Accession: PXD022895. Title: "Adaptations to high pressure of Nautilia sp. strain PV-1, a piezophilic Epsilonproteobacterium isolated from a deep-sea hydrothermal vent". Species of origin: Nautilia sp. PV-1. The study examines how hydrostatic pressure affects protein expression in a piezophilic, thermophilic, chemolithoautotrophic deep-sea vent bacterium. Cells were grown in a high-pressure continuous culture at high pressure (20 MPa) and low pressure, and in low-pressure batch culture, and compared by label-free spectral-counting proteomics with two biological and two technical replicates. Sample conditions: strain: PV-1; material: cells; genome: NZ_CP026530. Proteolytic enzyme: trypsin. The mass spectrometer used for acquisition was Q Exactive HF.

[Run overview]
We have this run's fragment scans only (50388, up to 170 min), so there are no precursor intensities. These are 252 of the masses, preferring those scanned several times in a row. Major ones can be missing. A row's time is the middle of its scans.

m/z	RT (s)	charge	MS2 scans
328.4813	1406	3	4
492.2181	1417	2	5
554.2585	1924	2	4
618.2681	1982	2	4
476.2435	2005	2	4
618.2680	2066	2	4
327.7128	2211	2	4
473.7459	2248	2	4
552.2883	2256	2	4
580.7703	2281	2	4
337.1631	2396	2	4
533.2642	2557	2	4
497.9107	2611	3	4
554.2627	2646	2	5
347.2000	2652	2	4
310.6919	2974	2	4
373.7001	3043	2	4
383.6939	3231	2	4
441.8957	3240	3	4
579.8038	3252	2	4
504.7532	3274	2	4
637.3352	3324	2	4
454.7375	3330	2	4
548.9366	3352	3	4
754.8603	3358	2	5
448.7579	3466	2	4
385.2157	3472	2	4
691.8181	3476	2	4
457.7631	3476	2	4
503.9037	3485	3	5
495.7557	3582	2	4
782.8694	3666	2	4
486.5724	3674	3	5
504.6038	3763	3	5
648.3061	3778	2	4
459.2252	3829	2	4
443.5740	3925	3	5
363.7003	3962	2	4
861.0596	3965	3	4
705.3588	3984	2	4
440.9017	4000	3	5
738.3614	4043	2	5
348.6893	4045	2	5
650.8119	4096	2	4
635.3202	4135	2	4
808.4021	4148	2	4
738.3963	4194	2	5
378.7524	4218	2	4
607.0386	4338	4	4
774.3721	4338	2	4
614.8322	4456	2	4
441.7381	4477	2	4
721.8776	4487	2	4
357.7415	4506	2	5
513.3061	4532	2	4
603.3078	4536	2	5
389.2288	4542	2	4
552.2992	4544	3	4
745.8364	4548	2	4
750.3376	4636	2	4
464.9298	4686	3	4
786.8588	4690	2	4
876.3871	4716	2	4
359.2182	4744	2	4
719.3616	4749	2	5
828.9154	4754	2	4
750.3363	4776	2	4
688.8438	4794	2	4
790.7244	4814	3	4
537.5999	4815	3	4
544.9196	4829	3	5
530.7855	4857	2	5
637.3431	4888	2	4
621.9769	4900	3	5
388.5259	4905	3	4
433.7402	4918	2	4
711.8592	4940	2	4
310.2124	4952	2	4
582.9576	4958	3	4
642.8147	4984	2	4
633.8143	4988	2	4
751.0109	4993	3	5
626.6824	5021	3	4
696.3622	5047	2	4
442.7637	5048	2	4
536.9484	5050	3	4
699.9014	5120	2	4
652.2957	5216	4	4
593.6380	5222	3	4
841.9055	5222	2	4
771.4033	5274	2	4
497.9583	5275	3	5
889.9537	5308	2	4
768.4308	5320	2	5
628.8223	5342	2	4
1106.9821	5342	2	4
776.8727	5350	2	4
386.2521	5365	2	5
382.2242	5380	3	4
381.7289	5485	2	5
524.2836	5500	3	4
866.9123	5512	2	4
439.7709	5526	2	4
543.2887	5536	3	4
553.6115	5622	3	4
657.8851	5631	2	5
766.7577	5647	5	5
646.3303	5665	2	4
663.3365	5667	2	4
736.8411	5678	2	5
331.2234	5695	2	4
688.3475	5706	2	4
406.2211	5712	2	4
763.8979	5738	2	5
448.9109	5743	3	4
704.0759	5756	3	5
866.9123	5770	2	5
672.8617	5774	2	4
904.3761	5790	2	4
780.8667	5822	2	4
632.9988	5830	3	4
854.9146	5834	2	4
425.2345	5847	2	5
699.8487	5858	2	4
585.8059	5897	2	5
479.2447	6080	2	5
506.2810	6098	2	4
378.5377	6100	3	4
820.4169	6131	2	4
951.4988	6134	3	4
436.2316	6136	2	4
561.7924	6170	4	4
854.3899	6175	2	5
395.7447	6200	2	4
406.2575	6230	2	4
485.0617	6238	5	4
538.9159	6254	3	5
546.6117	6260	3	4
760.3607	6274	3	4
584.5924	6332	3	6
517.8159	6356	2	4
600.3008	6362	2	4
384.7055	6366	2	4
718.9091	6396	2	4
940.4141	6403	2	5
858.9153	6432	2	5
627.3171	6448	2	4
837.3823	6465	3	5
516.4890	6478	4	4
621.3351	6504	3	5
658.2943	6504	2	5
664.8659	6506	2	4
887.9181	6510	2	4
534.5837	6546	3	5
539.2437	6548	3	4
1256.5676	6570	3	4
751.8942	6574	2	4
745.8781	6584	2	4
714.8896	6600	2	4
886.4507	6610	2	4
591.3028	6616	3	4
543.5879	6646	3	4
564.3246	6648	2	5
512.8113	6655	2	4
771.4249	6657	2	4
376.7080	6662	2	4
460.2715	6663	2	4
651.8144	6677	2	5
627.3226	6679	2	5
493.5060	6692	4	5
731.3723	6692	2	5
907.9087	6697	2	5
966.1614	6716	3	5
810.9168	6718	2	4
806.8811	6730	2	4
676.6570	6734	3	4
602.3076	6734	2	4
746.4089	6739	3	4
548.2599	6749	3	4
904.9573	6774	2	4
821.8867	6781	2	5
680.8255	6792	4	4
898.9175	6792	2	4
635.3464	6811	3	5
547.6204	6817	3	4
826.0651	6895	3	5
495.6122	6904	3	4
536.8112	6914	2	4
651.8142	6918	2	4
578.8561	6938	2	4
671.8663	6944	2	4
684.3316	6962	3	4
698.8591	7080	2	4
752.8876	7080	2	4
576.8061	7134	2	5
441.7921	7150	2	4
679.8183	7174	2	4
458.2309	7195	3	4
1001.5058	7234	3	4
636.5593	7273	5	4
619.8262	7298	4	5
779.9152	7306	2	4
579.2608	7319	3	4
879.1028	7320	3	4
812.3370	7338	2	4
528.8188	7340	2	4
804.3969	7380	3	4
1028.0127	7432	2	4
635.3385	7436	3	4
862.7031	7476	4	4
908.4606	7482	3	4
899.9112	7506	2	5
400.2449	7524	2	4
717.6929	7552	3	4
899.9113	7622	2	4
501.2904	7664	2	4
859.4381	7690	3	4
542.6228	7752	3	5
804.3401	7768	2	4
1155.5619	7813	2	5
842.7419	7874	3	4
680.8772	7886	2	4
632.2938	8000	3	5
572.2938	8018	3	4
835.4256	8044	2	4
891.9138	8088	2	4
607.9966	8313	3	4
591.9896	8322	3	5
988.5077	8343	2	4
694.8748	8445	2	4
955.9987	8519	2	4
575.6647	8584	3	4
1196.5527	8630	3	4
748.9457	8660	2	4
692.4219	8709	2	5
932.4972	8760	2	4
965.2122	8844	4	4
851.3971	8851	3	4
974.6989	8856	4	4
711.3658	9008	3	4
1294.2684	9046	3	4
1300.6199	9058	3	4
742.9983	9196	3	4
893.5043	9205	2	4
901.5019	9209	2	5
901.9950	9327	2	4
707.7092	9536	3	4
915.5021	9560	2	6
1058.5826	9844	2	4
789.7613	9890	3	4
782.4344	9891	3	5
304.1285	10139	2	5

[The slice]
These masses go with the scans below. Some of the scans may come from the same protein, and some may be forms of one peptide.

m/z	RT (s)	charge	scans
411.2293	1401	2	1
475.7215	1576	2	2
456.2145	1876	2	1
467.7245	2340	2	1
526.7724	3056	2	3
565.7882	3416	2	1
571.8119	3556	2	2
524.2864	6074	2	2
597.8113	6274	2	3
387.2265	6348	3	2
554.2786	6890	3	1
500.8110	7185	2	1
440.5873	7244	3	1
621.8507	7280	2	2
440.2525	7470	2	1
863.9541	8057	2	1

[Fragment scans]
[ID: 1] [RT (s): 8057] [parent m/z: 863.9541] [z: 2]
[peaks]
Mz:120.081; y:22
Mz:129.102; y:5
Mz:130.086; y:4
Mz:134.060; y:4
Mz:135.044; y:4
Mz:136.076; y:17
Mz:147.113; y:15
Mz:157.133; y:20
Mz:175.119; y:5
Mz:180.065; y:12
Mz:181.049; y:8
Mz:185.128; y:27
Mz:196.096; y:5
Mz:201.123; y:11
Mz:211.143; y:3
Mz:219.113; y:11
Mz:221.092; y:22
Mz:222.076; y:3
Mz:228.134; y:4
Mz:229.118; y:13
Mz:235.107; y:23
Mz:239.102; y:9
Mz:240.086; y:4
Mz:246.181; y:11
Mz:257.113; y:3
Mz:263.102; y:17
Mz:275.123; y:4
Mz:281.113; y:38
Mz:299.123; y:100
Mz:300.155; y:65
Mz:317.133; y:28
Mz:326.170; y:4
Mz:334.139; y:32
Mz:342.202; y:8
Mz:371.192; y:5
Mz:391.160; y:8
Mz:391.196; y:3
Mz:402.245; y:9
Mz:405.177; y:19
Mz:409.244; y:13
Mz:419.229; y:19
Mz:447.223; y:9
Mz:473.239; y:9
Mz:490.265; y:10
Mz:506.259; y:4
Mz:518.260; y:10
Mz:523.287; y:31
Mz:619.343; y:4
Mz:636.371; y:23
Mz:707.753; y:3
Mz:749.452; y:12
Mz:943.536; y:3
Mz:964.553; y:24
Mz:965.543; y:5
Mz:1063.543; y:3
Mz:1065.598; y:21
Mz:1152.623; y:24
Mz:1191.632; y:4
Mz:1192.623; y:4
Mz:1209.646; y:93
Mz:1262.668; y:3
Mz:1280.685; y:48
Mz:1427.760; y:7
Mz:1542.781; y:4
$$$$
What each peak is: 147.113 (y1 +K); 246.181 (y2 +V); 409.244 (y3 +Y); 523.287 (y4 +N); 636.371 (y5 +L); 749.452 (y6 +I); 964.553 (y8 +SQ); 1065.598 (y9 +T); 1152.623 (y10 +S); 1209.646 (y11 +G); 1280.685 (y12 +A); 1427.760 (y13 +F); 1542.781 (y14 +D); 185.128 (b2 +LA); 300.155 (b3 +D); 447.223 (b4 +F); 518.260 (b5 +A); 129.102 (y1-H2O); 130.086 (y1-NH3); 506.259 (y4-NH3); 619.343 (y5-NH3); 1191.632 (y11-H2O); 1192.623 (y11-NH3); 1262.668 (y12-H2O); 157.133 (a2); 419.229 (a4); 490.265 (a5); 219.113 (internal FA); 228.134 (internal LN); 235.107 (internal DF-CO); 263.102 (internal DF); 334.139 (internal ADF); 391.160 (internal DFAG); 391.196 (internal LNY); 405.177 (internal ADFA); 120.081 (imm F); 136.076 (imm Y)
Candidates, best first:
#1 LADFAGSTSQILNYVK (prob. 0.99)

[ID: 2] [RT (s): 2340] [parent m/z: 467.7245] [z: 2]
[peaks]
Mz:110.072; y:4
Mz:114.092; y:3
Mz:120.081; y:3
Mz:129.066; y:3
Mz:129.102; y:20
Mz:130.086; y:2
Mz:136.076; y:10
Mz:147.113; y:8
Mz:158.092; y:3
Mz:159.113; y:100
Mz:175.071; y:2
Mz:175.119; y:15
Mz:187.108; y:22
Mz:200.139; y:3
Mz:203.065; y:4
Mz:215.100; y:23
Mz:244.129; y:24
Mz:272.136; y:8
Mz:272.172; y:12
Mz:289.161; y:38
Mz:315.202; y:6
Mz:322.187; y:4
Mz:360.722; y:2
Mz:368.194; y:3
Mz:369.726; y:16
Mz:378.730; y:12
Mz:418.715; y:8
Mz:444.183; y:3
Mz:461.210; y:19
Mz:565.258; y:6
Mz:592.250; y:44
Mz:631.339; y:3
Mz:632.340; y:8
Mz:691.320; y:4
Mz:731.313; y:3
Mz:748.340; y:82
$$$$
What each peak is: 175.119 (y1 +R); 289.161 (y2 +N); 461.210 (y4 +GD); 592.250 (y5 +M); 691.320 (y6 +V); 748.340 (y7 +G); 187.108 (b2 +SV); 244.129 (b3 +G); 158.092 (y1-NH3); 272.136 (y2-NH3); 444.183 (y4-NH3); 731.313 (y7-NH3); 159.113 (a2)
Candidates, best first:
#1 SVGVMGDNR (prob. 0.99)

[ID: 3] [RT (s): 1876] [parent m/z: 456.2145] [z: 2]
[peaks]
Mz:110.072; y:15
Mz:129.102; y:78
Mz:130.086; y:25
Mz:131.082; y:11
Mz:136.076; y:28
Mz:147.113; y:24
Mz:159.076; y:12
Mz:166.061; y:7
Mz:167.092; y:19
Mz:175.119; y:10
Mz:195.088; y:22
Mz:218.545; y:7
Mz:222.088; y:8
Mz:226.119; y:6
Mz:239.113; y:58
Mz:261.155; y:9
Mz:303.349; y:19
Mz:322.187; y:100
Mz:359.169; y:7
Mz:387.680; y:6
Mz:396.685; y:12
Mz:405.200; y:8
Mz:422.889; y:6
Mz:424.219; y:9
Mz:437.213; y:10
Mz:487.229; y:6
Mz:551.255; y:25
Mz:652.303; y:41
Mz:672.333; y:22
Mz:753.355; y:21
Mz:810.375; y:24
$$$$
What each peak is: 175.119 (y1 +R); 322.187 (y2 +F); 437.213 (y3 +D); 551.255 (y4 +N); 652.303 (y5 +T); 753.355 (y6 +T); 810.375 (y7 +G); 159.076 (b2 +TG); 396.685 (y7-H2O++); 131.082 (a2)
Candidates, best first:
#1 TGTTNDFR (prob. 0.99)

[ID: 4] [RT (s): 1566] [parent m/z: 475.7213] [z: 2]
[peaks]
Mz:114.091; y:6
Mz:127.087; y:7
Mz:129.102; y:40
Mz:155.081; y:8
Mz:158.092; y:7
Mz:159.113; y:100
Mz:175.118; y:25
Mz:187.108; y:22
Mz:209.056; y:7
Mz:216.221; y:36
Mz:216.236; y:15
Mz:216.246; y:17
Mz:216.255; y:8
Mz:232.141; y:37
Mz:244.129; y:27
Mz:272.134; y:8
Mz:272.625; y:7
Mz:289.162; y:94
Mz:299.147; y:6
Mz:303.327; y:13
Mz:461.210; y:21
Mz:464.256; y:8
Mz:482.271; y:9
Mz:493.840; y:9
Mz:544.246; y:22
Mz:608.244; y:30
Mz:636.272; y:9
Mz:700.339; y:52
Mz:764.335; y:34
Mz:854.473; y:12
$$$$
Relative to scan 2, the neutral mass is about 15.99 Da heavier. Recurring here: that scan's b2, b3, y1, y2 and y4. Shifted by that mass: that scan's y5 to 608.244, y7 to 764.335.
What each peak is: 175.118 (y1 +R); 289.162 (y2 +N); 461.210 (y4 +GD); 608.244 (y5 +M[Oxidation]); 764.335 (y7 +GV); 187.108 (b2 +SV); 244.129 (b3 +G); 158.092 (y1-NH3); 272.134 (y2-NH3); 544.246 (y5-CH4SO); 700.339 (y7-CH4SO); 159.113 (a2)
Candidates, best first:
#1 SVGVM[Oxidation]GDNR (prob. 0.99)

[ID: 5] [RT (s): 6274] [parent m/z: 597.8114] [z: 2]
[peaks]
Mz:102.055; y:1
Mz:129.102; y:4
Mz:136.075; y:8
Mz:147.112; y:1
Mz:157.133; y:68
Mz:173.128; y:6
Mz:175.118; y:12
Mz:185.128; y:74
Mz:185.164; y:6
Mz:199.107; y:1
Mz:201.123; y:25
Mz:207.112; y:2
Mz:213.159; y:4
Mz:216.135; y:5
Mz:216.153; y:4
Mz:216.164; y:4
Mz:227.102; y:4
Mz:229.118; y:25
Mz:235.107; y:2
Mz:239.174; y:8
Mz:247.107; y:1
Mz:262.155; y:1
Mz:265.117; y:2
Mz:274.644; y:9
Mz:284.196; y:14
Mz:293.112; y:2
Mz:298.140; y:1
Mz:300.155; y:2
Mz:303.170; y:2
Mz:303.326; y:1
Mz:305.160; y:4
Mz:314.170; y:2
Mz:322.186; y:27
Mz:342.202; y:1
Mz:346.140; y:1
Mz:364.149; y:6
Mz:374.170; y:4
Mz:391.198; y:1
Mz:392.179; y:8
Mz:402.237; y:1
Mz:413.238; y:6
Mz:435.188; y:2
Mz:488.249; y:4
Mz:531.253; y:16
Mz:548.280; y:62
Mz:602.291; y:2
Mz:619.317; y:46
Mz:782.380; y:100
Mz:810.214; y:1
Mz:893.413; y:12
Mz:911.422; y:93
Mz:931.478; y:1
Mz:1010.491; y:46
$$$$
What each peak is: 175.118 (y1 +R); 322.186 (y2 +F); 548.280 (y4 +PE); 619.317 (y5 +A); 782.380 (y6 +Y); 911.422 (y7 +E); 1010.491 (y8 +V); 185.128 (b2 +AL); 284.196 (b3 +V); 413.238 (b4 +E); 305.160 (y2-NH3); 531.253 (y4-NH3); 602.291 (y5-NH3); 893.413 (y7-H2O); 157.133 (a2); 185.164 (internal LV-CO); 199.107 (internal PE-CO); 201.123 (internal VE-CO); 207.112 (internal YA-CO); 213.159 (internal LV); 227.102 (internal PE); 229.118 (internal VE); 235.107 (internal YA); 265.117 (internal EY-CO); 293.112 (internal EY); 298.140 (internal APE); 342.202 (internal LVE); 346.140 (internal EYA-H2O); 364.149 (internal EYA); 374.170 (internal PEF); 392.179 (internal VEY); 102.055 (imm E); 136.075 (imm Y)
Candidates, best first:
#1 ALVEYAPEFR (prob. 0.99)

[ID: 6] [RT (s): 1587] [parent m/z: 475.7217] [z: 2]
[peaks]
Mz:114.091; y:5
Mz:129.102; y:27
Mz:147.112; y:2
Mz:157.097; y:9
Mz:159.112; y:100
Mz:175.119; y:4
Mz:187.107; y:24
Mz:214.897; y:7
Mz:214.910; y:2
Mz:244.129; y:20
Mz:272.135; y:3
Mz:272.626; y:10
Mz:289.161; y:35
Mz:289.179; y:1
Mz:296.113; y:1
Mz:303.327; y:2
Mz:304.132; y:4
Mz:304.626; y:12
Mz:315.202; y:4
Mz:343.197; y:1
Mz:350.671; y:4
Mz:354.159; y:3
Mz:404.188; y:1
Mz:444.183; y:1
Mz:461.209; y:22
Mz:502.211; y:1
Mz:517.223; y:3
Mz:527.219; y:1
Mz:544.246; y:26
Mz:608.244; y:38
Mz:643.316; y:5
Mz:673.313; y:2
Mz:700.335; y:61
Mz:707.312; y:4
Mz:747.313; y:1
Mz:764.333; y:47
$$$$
The same precursor as scan 4 and at about the same time. Shared peaks include scan 4's b2, b3, y1, y2, y4, y5 and y7.
What each peak is: 175.119 (y1 +R); 289.161 (y2 +N); 404.188 (y3 +D); 461.209 (y4 +G); 608.244 (y5 +M[Oxidation]); 304.626 (y5++); 707.312 (y6 +V); 354.159 (y6++); 764.333 (y7 +G); 187.107 (b2 +SV); 244.129 (b3 +G); 343.197 (b4 +V); 272.135 (y2-NH3); 444.183 (y4-NH3); 544.246 (y5-CH4SO); 272.626 (y5-CH4SO++); 296.113 (y5-NH3++); 643.316 (y6-CH4SO); 700.335 (y7-CH4SO); 747.313 (y7-NH3); 159.112 (a2); 315.202 (a4); 129.102 (internal VG-CO); 157.097 (internal VG); 304.132 (internal GVM[Oxidation])
Candidates, best first:
#1 SVGVM[Oxidation]GDNR (prob. 0.99)

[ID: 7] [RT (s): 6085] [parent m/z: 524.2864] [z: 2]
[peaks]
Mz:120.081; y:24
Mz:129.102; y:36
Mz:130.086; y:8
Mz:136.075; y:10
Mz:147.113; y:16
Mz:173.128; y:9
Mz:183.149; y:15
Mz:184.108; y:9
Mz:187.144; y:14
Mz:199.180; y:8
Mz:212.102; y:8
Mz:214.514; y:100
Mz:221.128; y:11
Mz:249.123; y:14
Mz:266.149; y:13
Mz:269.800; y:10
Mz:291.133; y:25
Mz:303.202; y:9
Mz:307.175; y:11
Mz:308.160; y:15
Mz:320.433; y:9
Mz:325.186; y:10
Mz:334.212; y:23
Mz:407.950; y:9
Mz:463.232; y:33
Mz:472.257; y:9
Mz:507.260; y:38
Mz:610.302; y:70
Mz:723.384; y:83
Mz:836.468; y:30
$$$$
What each peak is: 147.113 (y1 +K); 303.202 (y3 +GV); 463.232 (y4 +C[Carbamidomethyl]); 610.302 (y5 +F); 723.384 (y6 +I); 836.468 (y7 +L); 212.102 (b2 +NP); 325.186 (b3 +L); 129.102 (y1-H2O); 130.086 (y1-NH3); 307.175 (b3-H2O); 308.160 (b3-NH3); 184.108 (a2); 120.081 (imm F)
Candidates, best first:
#1 NPLIFC[Carbamidomethyl]GVK (prob. 0.99)

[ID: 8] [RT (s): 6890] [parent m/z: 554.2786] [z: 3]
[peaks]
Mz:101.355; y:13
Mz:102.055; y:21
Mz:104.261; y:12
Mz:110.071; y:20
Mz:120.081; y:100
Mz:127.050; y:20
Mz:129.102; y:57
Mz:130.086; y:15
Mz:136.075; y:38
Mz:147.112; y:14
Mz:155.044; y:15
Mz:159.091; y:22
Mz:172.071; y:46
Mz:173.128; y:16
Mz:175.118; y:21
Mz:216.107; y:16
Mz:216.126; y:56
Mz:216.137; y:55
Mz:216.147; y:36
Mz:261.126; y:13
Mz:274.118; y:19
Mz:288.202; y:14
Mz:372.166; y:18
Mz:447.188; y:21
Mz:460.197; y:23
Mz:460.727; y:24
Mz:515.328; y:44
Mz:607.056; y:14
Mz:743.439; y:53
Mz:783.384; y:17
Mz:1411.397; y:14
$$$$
What each peak is: 175.118 (y1 +R); 288.202 (y2 +L); 515.328 (y4 +NI); 743.439 (y6 +DL); 261.126 (b2 +IM[Oxidation]); 447.188 (b4 +GE); 102.055 (imm E)
Candidates, best first:
#1 IM[Oxidation]GEVNEEDLNILR (prob. 0.90)

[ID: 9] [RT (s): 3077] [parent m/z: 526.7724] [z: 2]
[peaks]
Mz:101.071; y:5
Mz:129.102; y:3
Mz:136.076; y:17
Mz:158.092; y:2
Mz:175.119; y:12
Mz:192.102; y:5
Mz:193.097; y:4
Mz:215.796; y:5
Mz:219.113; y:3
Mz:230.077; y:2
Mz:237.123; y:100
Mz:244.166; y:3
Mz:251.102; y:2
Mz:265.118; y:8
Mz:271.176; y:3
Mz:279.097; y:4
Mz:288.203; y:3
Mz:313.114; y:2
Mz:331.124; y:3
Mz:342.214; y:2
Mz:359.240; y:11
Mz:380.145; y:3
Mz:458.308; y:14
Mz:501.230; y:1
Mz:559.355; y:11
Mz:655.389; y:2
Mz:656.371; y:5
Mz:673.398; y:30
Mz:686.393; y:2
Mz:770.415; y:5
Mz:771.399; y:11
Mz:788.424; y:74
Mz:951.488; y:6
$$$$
What each peak is: 175.119 (y1 +R); 288.203 (y2 +I); 359.240 (y3 +A); 458.308 (y4 +V); 559.355 (y5 +T); 673.398 (y6 +N); 788.424 (y7 +D); 951.488 (y8 +Y); 265.118 (b2 +TY); 380.145 (b3 +D); 158.092 (y1-NH3); 271.176 (y2-NH3); 342.214 (y3-NH3); 655.389 (y6-H2O); 656.371 (y6-NH3); 770.415 (y7-H2O); 771.399 (y7-NH3); 237.123 (a2); 230.077 (internal DN); 251.102 (internal YD-CO); 279.097 (internal YD); 313.114 (internal DNT-H2O); 331.124 (internal DNT); 136.076 (imm Y)
Candidates, best first:
#1 TYDNTVAIR (prob. 0.99)

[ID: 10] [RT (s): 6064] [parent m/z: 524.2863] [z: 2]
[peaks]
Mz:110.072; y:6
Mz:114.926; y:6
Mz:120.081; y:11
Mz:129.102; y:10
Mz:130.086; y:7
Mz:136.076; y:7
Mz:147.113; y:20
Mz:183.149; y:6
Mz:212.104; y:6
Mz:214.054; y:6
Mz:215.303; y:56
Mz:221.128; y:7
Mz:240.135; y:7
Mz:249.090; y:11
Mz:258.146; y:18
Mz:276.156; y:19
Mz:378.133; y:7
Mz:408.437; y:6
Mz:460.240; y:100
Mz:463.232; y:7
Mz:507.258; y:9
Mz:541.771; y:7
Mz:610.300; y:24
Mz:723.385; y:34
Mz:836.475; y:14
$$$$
The same precursor as scan 7 and at about the same time. Shared peaks include that scan's b2, y1, y4, y5, y6 and y7.
What each peak is: 147.113 (y1 +K); 463.232 (y4 +C[Carbamidomethyl]GV); 610.300 (y5 +F); 723.385 (y6 +I); 836.475 (y7 +L); 212.104 (b2 +NP); 129.102 (y1-H2O); 130.086 (y1-NH3); 120.081 (imm F)
Candidates, best first:
#1 NPLIFC[Carbamidomethyl]GVK (prob. 0.99)

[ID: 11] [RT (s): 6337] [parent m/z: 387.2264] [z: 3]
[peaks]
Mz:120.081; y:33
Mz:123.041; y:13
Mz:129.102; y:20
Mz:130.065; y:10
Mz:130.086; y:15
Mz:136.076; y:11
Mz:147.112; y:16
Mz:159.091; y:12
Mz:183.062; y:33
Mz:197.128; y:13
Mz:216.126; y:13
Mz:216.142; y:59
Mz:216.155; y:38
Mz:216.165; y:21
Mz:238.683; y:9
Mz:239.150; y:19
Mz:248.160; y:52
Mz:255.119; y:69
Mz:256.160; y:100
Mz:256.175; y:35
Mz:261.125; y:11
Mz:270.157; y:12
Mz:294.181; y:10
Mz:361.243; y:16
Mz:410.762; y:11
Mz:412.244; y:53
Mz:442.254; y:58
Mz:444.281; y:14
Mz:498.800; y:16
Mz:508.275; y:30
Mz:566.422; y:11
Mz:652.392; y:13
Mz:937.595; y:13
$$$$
What each peak is: 147.112 (y1 +K); 248.160 (y2 +T); 361.243 (y3 +L); 508.275 (y4 +M[Oxidation]); 256.175 (b2 +VR); 442.254 (b3 +W); 270.157 (b4++ +P); 652.392 (b5 +L); 129.102 (y1-H2O); 130.086 (y1-NH3); 444.281 (y4-CH4SO); 239.150 (b2-NH3); 120.081 (b2-NH3++); 159.091 (imm W)
Candidates, best first:
#1 VRWPLM[Oxidation]LTK (prob. 0.99)

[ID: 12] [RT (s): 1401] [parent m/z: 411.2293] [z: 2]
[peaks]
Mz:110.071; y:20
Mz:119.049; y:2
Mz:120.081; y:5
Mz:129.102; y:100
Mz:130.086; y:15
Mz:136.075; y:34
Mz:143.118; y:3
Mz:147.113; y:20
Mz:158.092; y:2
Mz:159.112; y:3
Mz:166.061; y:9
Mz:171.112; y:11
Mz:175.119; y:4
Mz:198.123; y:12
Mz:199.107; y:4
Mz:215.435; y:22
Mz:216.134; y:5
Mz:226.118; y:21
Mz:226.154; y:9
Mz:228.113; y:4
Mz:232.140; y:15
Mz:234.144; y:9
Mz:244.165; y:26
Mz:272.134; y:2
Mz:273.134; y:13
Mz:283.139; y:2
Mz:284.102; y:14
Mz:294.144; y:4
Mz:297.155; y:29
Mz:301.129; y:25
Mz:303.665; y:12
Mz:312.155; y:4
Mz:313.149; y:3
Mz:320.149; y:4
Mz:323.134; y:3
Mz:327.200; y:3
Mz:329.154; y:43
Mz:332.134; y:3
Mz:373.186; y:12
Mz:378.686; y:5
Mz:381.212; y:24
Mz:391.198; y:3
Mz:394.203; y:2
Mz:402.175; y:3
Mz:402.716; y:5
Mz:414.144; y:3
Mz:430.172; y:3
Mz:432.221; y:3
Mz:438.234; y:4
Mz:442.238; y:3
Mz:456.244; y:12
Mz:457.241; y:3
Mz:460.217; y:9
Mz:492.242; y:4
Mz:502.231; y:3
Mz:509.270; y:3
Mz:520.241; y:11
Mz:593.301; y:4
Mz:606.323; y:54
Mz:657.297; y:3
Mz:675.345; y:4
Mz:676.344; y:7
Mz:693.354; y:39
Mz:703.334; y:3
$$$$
What each peak is: 147.113 (y1 +K); 234.144 (y2 +S); 381.212 (y3 +F); 509.270 (y4 +Q); 606.323 (y5 +P); 303.665 (y5++); 693.354 (y6 +S); 216.134 (b2 +KS); 675.345 (b6); 129.102 (y1-H2O); 130.086 (y1-NH3); 492.242 (y4-NH3); 198.123 (b2-H2O); 199.107 (b2-NH3); 402.716 (p-NH3++); 313.149 (internal SPQ); 373.186 (internal PQF); 460.217 (internal SPQF); 120.081 (imm F)
Candidates, best first:
#1 KSPQFSK (prob. 0.99)

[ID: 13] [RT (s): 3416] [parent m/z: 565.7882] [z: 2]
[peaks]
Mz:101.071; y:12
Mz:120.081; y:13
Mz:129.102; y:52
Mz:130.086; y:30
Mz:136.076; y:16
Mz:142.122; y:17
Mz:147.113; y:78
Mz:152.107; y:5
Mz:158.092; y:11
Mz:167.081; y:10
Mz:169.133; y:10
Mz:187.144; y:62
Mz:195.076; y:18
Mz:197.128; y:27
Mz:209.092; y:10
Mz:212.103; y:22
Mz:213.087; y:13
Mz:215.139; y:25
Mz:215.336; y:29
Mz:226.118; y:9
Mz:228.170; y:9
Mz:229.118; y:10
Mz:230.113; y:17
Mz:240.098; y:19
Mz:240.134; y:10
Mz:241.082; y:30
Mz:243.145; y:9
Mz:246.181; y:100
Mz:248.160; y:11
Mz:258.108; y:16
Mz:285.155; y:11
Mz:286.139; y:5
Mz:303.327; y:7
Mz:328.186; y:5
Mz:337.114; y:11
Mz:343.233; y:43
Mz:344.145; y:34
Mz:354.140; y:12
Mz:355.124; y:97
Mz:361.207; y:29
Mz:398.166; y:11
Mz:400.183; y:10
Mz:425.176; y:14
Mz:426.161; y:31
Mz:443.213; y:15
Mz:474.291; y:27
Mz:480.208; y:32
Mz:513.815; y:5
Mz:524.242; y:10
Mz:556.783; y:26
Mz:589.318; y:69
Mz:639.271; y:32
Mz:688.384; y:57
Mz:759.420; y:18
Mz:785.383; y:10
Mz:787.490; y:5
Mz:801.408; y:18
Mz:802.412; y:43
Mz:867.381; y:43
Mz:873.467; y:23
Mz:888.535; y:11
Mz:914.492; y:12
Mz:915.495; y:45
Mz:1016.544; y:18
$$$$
What each peak is: 147.113 (y1 +K); 246.181 (y2 +V); 361.207 (y3 +D); 474.291 (y4 +I); 589.318 (y5 +D); 688.384 (y6 +V); 759.420 (y7 +A); 873.467 (y8 +N); 258.108 (b2 +QE); 129.102 (y1-H2O); 130.086 (y1-NH3); 228.170 (y2-H2O); 240.098 (b2-H2O); 241.082 (b2-NH3); 354.140 (b3-H2O); 355.124 (b3-NH3); 425.176 (b4-H2O); 426.161 (b4-NH3); 524.242 (b5-H2O); 639.271 (b6-H2O); 867.381 (b8-H2O); 101.071 (a1); 230.113 (a2); 556.783 (p-H2O++); 229.118 (internal DI); 285.155 (internal NAV); 286.139 (internal AVD); 328.186 (internal VDI); 344.145 (internal DID); 400.183 (internal NAVD); 443.213 (internal VDID)
Candidates, best first:
#1 QENAVDIDVK (prob. 0.99)

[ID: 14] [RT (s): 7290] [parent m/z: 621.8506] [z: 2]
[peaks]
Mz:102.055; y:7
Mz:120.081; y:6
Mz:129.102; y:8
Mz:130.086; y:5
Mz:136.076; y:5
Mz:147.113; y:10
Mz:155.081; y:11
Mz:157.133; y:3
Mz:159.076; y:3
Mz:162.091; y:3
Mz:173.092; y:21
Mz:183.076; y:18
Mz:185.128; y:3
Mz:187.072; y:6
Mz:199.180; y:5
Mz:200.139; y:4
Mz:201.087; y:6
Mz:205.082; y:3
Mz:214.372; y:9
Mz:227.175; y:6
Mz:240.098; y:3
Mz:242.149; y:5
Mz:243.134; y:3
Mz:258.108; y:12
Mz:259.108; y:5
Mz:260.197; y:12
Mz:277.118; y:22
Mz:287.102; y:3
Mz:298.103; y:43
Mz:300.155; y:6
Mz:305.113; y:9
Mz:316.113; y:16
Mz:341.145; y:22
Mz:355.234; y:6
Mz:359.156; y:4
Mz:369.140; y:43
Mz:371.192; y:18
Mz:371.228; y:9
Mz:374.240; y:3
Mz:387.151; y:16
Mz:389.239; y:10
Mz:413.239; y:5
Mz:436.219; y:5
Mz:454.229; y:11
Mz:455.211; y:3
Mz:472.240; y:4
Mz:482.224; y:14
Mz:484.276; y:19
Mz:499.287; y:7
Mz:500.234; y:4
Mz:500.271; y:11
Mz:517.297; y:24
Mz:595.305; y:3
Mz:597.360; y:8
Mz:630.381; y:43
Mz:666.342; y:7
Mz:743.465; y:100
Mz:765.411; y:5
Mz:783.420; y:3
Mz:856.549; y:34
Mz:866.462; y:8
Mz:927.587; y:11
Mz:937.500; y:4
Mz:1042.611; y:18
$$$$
What each peak is: 147.113 (y1 +K); 260.197 (y2 +L); 389.239 (y3 +E); 517.297 (y4 +Q); 630.381 (y5 +I); 743.465 (y6 +L); 856.549 (y7 +I); 927.587 (y8 +A); 1042.611 (y9 +D); 201.087 (b2 +EA); 316.113 (b3 +D); 387.151 (b4 +A); 500.234 (b5 +I); 129.102 (y1-H2O); 130.086 (y1-NH3); 371.228 (y3-H2O); 499.287 (y4-H2O); 500.271 (y4-NH3); 183.076 (b2-H2O); 298.103 (b3-H2O); 369.140 (b4-H2O); 482.224 (b5-H2O); 595.305 (b6-H2O); 102.055 (a1); 173.092 (a2); 359.156 (a4); 472.240 (a5); 157.133 (internal AI-CO); 159.076 (internal AD-CO); 185.128 (internal AI); 187.072 (internal AD); 199.180 (internal IL-CO); 227.175 (internal IL); 240.098 (internal QE-H2O); 242.149 (internal IQ); 243.134 (internal EL); 258.108 (internal QE); 300.155 (internal DAI); 355.234 (internal LIQ); 371.192 (internal IQE); 413.239 (internal DAIL); 484.276 (internal LIQE)
Candidates, best first:
#1 EADAILIQELK (prob. 0.99)

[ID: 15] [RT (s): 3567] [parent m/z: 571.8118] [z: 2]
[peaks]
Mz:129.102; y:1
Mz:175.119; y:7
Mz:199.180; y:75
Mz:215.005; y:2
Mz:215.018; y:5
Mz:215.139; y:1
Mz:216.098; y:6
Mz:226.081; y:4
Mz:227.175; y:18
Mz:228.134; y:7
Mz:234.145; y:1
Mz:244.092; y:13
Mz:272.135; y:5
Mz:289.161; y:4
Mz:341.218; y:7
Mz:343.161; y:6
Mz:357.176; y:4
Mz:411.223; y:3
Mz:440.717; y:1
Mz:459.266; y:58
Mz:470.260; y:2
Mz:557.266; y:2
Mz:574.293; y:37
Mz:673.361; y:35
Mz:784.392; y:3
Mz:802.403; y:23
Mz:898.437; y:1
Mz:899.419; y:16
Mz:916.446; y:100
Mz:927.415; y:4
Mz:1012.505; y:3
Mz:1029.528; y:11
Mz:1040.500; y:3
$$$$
What each peak is: 175.119 (y1 +R); 289.161 (y2 +N); 459.266 (y4 +GI); 574.293 (y5 +D); 673.361 (y6 +V); 802.403 (y7 +E); 916.446 (y8 +N); 1029.528 (y9 +I); 227.175 (b2 +II); 341.218 (b3 +N); 470.260 (b4 +E); 272.135 (y2-NH3); 557.266 (y5-NH3); 784.392 (y7-H2O); 898.437 (y8-H2O); 899.419 (y8-NH3); 1012.505 (y9-NH3); 199.180 (a2); 216.098 (internal NE-CO); 226.081 (internal NE-H2O); 228.134 (internal IN); 244.092 (internal NE); 343.161 (internal NEV); 357.176 (internal INE)
Candidates, best first:
#1 IINEVDGINR (prob. 0.99)

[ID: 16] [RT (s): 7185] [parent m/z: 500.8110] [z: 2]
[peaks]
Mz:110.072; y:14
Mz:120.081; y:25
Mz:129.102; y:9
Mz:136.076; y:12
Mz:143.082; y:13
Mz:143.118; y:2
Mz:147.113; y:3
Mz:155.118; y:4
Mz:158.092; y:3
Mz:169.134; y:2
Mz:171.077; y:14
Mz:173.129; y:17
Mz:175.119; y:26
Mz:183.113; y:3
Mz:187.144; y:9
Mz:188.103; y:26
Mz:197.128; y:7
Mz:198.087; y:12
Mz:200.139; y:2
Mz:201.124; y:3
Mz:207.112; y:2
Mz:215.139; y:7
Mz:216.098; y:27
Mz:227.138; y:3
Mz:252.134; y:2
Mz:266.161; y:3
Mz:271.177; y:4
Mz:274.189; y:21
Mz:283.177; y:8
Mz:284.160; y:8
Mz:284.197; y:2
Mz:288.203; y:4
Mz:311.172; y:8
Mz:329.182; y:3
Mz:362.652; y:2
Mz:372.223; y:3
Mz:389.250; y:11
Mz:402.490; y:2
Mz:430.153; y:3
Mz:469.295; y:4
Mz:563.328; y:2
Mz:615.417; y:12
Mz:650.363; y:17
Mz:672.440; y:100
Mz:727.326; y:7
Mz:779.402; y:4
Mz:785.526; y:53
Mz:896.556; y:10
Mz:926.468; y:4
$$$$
What each peak is: 175.119 (y1 +R); 288.203 (y2 +L); 389.250 (y3 +T); 615.417 (y5 +LI); 672.440 (y6 +G); 785.526 (y7 +L); 216.098 (b2 +NT); 329.182 (b3 +L); 158.092 (y1-NH3); 271.177 (y2-NH3); 372.223 (y3-NH3); 198.087 (b2-H2O); 311.172 (b3-H2O); 188.103 (a2); 187.144 (internal TL-CO); 197.128 (internal TL-H2O); 215.139 (internal TL); 284.197 (internal LGL)
Candidates, best first:
#1 NTLGLITLR (prob. 0.99)

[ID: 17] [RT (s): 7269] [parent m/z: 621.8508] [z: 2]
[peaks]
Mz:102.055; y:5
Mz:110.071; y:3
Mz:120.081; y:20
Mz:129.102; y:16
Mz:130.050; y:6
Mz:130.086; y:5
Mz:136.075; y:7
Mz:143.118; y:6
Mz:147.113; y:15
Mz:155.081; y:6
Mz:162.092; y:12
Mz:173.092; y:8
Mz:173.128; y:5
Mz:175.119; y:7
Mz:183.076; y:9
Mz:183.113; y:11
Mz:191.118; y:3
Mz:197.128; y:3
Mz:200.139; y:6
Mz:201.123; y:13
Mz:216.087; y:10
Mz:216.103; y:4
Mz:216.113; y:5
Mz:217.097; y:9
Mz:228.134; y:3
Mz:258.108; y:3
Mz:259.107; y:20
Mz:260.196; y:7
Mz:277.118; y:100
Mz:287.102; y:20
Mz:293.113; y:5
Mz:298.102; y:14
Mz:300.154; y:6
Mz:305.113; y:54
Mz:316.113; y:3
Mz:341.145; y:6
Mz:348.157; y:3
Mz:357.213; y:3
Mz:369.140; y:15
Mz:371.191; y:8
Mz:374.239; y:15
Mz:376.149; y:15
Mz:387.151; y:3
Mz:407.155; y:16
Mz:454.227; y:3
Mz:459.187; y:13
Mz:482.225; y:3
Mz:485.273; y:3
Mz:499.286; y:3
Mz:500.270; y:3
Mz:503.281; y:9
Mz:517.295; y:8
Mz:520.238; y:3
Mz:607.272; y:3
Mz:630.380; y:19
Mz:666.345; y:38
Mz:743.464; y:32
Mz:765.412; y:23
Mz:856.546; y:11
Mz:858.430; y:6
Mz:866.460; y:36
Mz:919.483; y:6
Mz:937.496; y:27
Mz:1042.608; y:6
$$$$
The same precursor as scan 14 and at about the same time. The peaks in common include scan 14's b4, y1, y2, y4, y5, y6, y7 and y9.
What each peak is: 147.113 (y1 +K); 260.196 (y2 +L); 517.295 (y4 +QE); 630.380 (y5 +I); 743.464 (y6 +L); 856.546 (y7 +I); 1042.608 (y9 +DA); 316.113 (b3 +EAD); 387.151 (b4 +A); 129.102 (y1-H2O); 130.086 (y1-NH3); 499.286 (y4-H2O); 500.270 (y4-NH3); 183.076 (b2-H2O); 298.102 (b3-H2O); 369.140 (b4-H2O); 482.225 (b5-H2O); 102.055 (a1); 173.092 (a2); 258.108 (internal ADA); 300.154 (internal DAI); 371.191 (internal IQE)
Candidates, best first:
#1 EADAILIQELK (prob. 0.99)

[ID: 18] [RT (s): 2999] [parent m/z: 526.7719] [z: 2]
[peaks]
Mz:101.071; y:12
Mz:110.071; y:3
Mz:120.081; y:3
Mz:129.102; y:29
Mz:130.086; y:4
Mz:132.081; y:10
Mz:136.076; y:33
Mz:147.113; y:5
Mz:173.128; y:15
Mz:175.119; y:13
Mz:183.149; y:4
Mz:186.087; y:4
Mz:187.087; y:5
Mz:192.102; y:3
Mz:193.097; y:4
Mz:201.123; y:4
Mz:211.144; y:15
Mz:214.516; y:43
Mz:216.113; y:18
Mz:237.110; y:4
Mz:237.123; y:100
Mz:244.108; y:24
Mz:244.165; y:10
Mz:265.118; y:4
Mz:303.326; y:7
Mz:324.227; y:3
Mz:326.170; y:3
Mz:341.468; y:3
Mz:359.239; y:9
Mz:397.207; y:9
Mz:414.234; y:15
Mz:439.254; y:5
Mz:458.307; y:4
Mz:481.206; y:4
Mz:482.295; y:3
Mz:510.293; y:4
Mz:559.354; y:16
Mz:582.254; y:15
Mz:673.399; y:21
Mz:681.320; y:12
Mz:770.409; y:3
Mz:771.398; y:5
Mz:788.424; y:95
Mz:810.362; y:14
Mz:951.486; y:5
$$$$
Same precursor as scan 9. Recurring here: that scan's b2, y1, y3, y4, y5, y6, y7 and y8.
What each peak is: 175.119 (y1 +R); 359.239 (y3 +AI); 458.307 (y4 +V); 559.354 (y5 +T); 673.399 (y6 +N); 788.424 (y7 +D); 951.486 (y8 +Y); 265.118 (b2 +TY); 770.409 (y7-H2O); 771.398 (y7-NH3); 237.123 (a2); 173.128 (internal TV-CO); 201.123 (internal TV); 136.076 (imm Y)
Candidates, best first:
#1 TYDNTVAIR (prob. 0.99)
Probable co-eluting peptide: GWEVTC[Carbamidomethyl]SSK (2+), giving 147.113 (y1); 244.108 (b2); 481.206 (y4); 582.254 (y5); 681.320 (y6); 810.362 (y7)

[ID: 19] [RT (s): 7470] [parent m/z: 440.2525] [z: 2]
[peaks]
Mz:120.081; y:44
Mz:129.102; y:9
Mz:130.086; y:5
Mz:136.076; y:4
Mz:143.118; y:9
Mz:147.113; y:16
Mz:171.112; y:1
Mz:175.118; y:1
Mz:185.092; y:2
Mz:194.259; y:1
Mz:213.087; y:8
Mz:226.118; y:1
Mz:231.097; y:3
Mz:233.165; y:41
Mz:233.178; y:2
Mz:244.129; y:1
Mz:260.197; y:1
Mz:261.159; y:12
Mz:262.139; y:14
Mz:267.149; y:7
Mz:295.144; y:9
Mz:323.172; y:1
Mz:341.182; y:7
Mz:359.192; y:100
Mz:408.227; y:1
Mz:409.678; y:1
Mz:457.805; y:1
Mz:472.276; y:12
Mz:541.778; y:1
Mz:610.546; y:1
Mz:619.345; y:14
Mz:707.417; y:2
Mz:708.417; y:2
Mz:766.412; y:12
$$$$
What each peak is: 147.113 (y1 +K); 262.139 (y2 +D); 359.192 (y3 +P); 472.276 (y4 +L); 619.345 (y5 +F); 766.412 (y6 +F); 261.159 (b2 +IF); 408.227 (b3 +F); 129.102 (y1-H2O); 130.086 (y1-NH3); 244.129 (y2-H2O); 341.182 (y3-H2O); 233.165 (a2); 185.092 (internal PD-CO); 213.087 (internal PD); 267.149 (internal FF-CO); 295.144 (internal FF); 120.081 (imm F)
Candidates, best first:
#1 IFFLPDK (prob. 0.99)

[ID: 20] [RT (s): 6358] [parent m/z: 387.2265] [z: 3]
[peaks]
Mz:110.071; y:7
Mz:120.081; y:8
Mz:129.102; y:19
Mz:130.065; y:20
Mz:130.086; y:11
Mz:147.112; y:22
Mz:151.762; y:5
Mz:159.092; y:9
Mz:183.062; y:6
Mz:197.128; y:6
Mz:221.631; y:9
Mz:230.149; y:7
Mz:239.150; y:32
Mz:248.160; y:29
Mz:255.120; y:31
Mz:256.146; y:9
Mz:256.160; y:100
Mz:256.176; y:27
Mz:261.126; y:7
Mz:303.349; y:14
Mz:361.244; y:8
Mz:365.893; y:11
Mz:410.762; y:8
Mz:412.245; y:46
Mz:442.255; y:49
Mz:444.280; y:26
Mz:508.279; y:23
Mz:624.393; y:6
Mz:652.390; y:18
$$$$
The same precursor as scan 11 and at about the same time. Recurring here: that scan's b2, b3, b5, y1, y2, y3 and y4.
What each peak is: 147.112 (y1 +K); 248.160 (y2 +T); 361.244 (y3 +L); 508.279 (y4 +M[Oxidation]); 256.176 (b2 +VR); 442.255 (b3 +W); 221.631 (b3++); 652.390 (b5 +PL); 129.102 (y1-H2O); 130.086 (y1-NH3); 230.149 (y2-H2O); 444.280 (y4-CH4SO); 239.150 (b2-NH3); 120.081 (b2-NH3++); 624.393 (a5); 365.893 (p-CH4SO+++); 261.126 (internal LM[Oxidation]); 159.092 (imm W)
Candidates, best first:
#1 VRWPLM[Oxidation]LTK (prob. 0.99)

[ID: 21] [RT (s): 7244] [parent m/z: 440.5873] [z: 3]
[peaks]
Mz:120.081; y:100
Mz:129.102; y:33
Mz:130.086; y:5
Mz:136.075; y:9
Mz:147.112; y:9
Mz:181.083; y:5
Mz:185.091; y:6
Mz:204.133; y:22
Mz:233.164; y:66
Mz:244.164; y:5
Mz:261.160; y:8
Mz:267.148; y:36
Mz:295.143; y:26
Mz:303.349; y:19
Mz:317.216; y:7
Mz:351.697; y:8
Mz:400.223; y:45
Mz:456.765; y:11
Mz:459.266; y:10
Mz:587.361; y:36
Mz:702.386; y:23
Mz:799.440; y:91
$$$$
Relative to scan 19, this peptide measures about 440.25 Da heavier. The peaks in common include scan 19's b2. Shifted by that mass: that scan's y1 to 587.361 (y5 here), y2 to 702.386 (y6 here), y3 to 799.440 (y7 here).
What each peak is: 459.266 (y4); 587.361 (y5 +K); 702.386 (y6 +D); 351.697 (y6++); 799.440 (y7 +P); 400.223 (y7++); 456.765 (y8++ +L); 261.160 (b2 +IF); 233.164 (a2); 267.148 (internal FF-CO); 295.143 (internal FF); 120.081 (imm F)
Candidates, best first:
#1 IFFLPDKNLGR (prob. 0.99)

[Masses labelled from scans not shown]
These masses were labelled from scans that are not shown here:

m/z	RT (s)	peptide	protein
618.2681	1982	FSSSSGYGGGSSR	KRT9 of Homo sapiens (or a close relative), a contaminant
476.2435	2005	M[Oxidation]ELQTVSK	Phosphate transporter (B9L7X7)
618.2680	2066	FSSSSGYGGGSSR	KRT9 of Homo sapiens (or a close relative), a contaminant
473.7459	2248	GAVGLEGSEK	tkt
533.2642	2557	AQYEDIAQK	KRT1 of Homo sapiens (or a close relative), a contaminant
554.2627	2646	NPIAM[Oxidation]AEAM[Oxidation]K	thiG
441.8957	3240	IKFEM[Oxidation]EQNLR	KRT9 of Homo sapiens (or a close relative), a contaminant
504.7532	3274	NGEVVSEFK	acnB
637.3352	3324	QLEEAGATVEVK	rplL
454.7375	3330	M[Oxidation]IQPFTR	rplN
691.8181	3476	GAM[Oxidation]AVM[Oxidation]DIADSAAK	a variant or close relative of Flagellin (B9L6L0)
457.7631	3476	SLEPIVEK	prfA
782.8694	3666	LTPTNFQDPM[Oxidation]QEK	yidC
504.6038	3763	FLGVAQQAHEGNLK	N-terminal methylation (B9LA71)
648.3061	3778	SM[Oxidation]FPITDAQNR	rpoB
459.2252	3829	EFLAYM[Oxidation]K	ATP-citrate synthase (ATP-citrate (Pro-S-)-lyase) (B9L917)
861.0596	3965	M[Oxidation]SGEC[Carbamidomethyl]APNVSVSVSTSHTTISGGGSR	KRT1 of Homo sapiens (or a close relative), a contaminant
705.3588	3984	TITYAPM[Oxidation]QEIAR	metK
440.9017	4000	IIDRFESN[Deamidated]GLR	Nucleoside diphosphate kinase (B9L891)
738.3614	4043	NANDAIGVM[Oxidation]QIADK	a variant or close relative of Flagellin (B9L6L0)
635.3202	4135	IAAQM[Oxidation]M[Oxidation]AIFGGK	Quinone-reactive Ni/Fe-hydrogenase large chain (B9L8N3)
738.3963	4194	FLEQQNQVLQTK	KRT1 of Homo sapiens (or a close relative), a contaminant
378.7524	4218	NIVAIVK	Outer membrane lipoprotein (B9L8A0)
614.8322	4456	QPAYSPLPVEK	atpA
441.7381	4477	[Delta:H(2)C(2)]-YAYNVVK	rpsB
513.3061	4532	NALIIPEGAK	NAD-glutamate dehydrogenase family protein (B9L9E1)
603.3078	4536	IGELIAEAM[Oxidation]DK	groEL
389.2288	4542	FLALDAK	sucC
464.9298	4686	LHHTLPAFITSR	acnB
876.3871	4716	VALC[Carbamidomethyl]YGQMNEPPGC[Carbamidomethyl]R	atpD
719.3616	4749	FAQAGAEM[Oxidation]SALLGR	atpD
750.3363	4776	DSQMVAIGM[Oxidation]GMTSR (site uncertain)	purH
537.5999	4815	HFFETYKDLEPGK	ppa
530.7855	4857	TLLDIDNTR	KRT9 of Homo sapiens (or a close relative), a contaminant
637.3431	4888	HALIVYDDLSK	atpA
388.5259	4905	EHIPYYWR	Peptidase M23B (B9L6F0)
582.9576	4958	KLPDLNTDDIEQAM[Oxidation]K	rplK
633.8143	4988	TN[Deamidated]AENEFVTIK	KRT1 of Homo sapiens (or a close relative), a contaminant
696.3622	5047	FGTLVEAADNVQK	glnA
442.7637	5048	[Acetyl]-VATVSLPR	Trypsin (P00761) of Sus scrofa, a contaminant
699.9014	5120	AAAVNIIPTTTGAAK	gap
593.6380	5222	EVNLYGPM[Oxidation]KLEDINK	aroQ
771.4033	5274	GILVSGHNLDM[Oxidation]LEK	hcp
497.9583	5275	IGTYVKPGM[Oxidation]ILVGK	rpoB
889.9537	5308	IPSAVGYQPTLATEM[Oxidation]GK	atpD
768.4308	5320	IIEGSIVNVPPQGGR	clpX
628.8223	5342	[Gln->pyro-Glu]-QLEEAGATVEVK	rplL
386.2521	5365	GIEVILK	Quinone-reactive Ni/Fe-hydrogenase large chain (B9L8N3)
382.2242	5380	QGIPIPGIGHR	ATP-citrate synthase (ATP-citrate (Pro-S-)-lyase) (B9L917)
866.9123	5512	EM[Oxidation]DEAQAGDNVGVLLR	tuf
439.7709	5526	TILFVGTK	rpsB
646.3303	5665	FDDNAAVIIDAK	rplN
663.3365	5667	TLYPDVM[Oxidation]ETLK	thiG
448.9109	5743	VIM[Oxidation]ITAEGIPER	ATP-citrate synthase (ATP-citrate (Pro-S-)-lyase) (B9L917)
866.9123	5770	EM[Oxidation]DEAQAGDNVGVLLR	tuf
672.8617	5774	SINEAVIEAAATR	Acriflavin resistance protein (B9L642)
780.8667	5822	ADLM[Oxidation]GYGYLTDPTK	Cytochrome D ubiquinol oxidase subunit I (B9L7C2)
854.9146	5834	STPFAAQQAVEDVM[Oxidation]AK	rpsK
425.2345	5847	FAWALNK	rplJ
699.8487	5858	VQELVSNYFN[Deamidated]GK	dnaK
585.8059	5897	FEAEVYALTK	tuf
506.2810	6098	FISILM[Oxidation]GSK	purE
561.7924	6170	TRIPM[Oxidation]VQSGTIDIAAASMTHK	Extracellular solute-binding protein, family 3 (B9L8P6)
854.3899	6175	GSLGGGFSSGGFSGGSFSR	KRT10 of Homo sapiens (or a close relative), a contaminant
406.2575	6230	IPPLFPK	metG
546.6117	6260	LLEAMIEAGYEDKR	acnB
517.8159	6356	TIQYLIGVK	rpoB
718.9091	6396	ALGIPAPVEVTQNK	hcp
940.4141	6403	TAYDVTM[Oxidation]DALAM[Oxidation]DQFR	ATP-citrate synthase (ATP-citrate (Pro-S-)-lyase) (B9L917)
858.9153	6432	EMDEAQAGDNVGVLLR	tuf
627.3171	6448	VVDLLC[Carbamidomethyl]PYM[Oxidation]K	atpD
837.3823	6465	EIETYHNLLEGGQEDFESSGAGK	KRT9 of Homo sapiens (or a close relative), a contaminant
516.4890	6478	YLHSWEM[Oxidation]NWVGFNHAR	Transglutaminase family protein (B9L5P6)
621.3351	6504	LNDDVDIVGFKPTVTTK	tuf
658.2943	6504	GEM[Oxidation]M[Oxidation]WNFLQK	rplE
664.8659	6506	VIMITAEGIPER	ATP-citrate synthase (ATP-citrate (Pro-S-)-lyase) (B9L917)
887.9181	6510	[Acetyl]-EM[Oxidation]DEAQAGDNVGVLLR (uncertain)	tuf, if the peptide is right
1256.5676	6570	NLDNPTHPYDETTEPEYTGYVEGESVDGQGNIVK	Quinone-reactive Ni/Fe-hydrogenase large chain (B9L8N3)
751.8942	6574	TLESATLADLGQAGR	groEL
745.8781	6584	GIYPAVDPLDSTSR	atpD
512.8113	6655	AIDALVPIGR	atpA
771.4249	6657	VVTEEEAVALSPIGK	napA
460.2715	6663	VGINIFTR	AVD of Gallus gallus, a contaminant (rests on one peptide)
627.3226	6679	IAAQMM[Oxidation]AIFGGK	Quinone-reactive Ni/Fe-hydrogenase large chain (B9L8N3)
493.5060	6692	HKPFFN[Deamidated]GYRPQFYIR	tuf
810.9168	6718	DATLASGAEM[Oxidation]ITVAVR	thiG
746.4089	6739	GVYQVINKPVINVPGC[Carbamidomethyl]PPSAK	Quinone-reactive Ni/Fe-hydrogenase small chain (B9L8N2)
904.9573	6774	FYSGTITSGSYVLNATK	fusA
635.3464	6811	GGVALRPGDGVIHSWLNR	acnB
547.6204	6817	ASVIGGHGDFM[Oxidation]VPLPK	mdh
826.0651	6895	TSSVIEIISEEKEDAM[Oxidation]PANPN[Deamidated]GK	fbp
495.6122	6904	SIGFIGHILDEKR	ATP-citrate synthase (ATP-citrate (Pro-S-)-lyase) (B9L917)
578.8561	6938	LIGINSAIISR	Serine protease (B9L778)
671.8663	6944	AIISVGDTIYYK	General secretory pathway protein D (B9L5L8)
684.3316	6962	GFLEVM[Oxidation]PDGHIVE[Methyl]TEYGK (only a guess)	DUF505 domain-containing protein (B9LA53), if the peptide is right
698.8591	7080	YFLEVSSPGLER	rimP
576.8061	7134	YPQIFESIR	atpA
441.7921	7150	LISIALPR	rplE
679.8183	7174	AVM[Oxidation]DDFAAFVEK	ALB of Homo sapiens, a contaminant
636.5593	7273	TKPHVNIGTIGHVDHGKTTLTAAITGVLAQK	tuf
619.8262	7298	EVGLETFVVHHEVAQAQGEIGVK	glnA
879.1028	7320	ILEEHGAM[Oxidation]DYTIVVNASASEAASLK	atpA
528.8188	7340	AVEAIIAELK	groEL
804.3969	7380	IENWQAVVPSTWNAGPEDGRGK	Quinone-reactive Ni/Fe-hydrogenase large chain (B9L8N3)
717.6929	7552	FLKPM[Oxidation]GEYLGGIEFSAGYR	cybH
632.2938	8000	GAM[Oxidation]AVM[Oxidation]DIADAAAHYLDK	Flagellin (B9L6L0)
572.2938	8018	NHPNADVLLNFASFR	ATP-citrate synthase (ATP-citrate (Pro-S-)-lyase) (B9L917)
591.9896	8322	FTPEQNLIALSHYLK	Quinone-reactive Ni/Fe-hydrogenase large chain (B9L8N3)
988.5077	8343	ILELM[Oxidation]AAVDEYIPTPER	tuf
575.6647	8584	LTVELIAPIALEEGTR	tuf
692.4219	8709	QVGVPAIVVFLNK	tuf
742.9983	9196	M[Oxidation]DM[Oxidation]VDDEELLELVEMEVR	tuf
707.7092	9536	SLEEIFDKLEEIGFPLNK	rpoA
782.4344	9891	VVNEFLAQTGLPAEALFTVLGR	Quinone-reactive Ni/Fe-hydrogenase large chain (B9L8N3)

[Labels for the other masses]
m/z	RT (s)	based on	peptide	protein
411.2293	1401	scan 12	KSPQFSK	rpsI
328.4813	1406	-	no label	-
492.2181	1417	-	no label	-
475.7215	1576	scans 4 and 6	SVGVM[Oxidation]GDNR	guaA
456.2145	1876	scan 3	TGTTNDFR	Penicillin-binding protein 1A (PBP-1a) (PBP1a) (B9L7F4)
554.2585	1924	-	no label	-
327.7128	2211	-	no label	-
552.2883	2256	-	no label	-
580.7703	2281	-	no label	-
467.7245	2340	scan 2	SVGVMGDNR	guaA
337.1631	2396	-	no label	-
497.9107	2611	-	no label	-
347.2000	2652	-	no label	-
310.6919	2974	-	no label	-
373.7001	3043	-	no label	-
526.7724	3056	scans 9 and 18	TYDNTVAIR	guaA
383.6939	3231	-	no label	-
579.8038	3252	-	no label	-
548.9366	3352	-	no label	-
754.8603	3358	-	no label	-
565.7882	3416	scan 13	QENAVDIDVK	rpsI
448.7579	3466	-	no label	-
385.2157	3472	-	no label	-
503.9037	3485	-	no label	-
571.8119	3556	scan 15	IINEVDGINR	guaA
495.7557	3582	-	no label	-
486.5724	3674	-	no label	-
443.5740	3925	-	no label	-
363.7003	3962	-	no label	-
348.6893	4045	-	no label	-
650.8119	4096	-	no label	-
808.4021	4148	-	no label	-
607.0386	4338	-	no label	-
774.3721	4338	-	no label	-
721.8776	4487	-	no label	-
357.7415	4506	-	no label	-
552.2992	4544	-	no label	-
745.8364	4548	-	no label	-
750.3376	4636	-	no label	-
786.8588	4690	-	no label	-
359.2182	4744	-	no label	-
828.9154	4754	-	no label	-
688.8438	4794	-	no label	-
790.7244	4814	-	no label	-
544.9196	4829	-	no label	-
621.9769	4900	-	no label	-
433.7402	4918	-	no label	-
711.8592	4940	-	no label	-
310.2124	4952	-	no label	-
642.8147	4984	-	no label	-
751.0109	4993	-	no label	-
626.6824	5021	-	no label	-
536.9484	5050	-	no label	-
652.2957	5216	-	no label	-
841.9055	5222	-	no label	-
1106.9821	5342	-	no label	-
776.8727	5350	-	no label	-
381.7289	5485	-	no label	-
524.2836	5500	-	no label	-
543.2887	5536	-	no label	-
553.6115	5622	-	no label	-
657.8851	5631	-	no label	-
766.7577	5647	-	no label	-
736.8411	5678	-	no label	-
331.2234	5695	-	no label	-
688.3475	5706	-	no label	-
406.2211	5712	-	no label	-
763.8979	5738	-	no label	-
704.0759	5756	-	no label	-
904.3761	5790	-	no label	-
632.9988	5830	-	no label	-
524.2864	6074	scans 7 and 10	NPLIFC[Carbamidomethyl]GVK	nadA
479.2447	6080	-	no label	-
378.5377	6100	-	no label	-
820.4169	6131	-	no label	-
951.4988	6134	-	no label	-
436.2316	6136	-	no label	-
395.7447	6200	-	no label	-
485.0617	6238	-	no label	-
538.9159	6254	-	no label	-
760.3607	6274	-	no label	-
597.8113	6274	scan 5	ALVEYAPEFR	rpsI
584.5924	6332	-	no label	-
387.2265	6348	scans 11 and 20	VRWPLM[Oxidation]LTK	rpsI
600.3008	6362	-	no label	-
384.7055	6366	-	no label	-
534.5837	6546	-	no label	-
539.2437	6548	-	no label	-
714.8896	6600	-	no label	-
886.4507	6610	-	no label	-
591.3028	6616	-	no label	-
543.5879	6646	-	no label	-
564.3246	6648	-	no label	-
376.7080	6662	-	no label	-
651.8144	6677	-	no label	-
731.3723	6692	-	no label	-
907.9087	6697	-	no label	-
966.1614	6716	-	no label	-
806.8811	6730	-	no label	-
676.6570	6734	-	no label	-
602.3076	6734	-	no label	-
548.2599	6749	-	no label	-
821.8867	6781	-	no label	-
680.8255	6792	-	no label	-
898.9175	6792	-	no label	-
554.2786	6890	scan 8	IM[Oxidation]GEVNEEDLNILR	guaA
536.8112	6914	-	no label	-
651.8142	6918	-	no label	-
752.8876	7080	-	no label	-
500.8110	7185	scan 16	NTLGLITLR	Penicillin-binding protein 1A (PBP-1a) (PBP1a) (B9L7F4)
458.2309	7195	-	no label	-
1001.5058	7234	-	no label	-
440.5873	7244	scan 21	IFFLPDKNLGR	nadA
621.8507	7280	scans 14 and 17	EADAILIQELK	guaA
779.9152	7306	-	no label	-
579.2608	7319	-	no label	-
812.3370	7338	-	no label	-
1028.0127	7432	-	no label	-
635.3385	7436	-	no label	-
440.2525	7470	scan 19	IFFLPDK	nadA
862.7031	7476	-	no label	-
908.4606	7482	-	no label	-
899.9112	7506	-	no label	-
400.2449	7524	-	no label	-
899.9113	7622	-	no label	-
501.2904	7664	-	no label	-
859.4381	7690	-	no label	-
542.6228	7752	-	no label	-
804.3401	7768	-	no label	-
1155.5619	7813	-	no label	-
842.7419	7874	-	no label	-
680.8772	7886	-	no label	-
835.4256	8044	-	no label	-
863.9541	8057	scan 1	LADFAGSTSQILNYVK	nadA
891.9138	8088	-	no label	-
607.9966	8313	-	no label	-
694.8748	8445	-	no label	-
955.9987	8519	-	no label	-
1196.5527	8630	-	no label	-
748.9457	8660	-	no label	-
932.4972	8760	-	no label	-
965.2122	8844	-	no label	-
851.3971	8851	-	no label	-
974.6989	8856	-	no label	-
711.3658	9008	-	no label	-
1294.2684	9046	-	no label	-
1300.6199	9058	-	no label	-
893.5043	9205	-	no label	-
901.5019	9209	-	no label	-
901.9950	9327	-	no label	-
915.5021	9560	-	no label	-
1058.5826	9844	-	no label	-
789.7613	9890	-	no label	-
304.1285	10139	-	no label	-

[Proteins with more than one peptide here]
- Scans 1, 7, 10, 19 and 21: 4 peptides of Quinolinate synthase (nadA, B9L7L7, Nautilia profundicola). These scans cover residues 48-56, 147-157 and 223-238 of its 323 residues.
- Scans 2, 4, 6, 8, 9, 14, 15, 17 and 18: 5 peptides of GMP synthase [glutamine-hydrolyzing] (guaA, B9L9S5, Nautilia profundicola). These scans cover residues 398-422, 442-459 and 486-495 of its 511 residues.
- Scans 3 and 16: 2 peptides of Penicillin-binding protein 1A (PBP-1a) (PBP1a) (NAMH_0124, B9L7F4, Nautilia profundicola). These scans cover residues 408-416 and 545-552 of its 643 residues.
- Scans 5, 11, 12, 13 and 20: 4 peptides of Small ribosomal subunit protein uS9 (rpsI, B9L610, Nautilia profundicola). These scans cover residues 50-68, 88-97 and 125-131 of its 132 residues.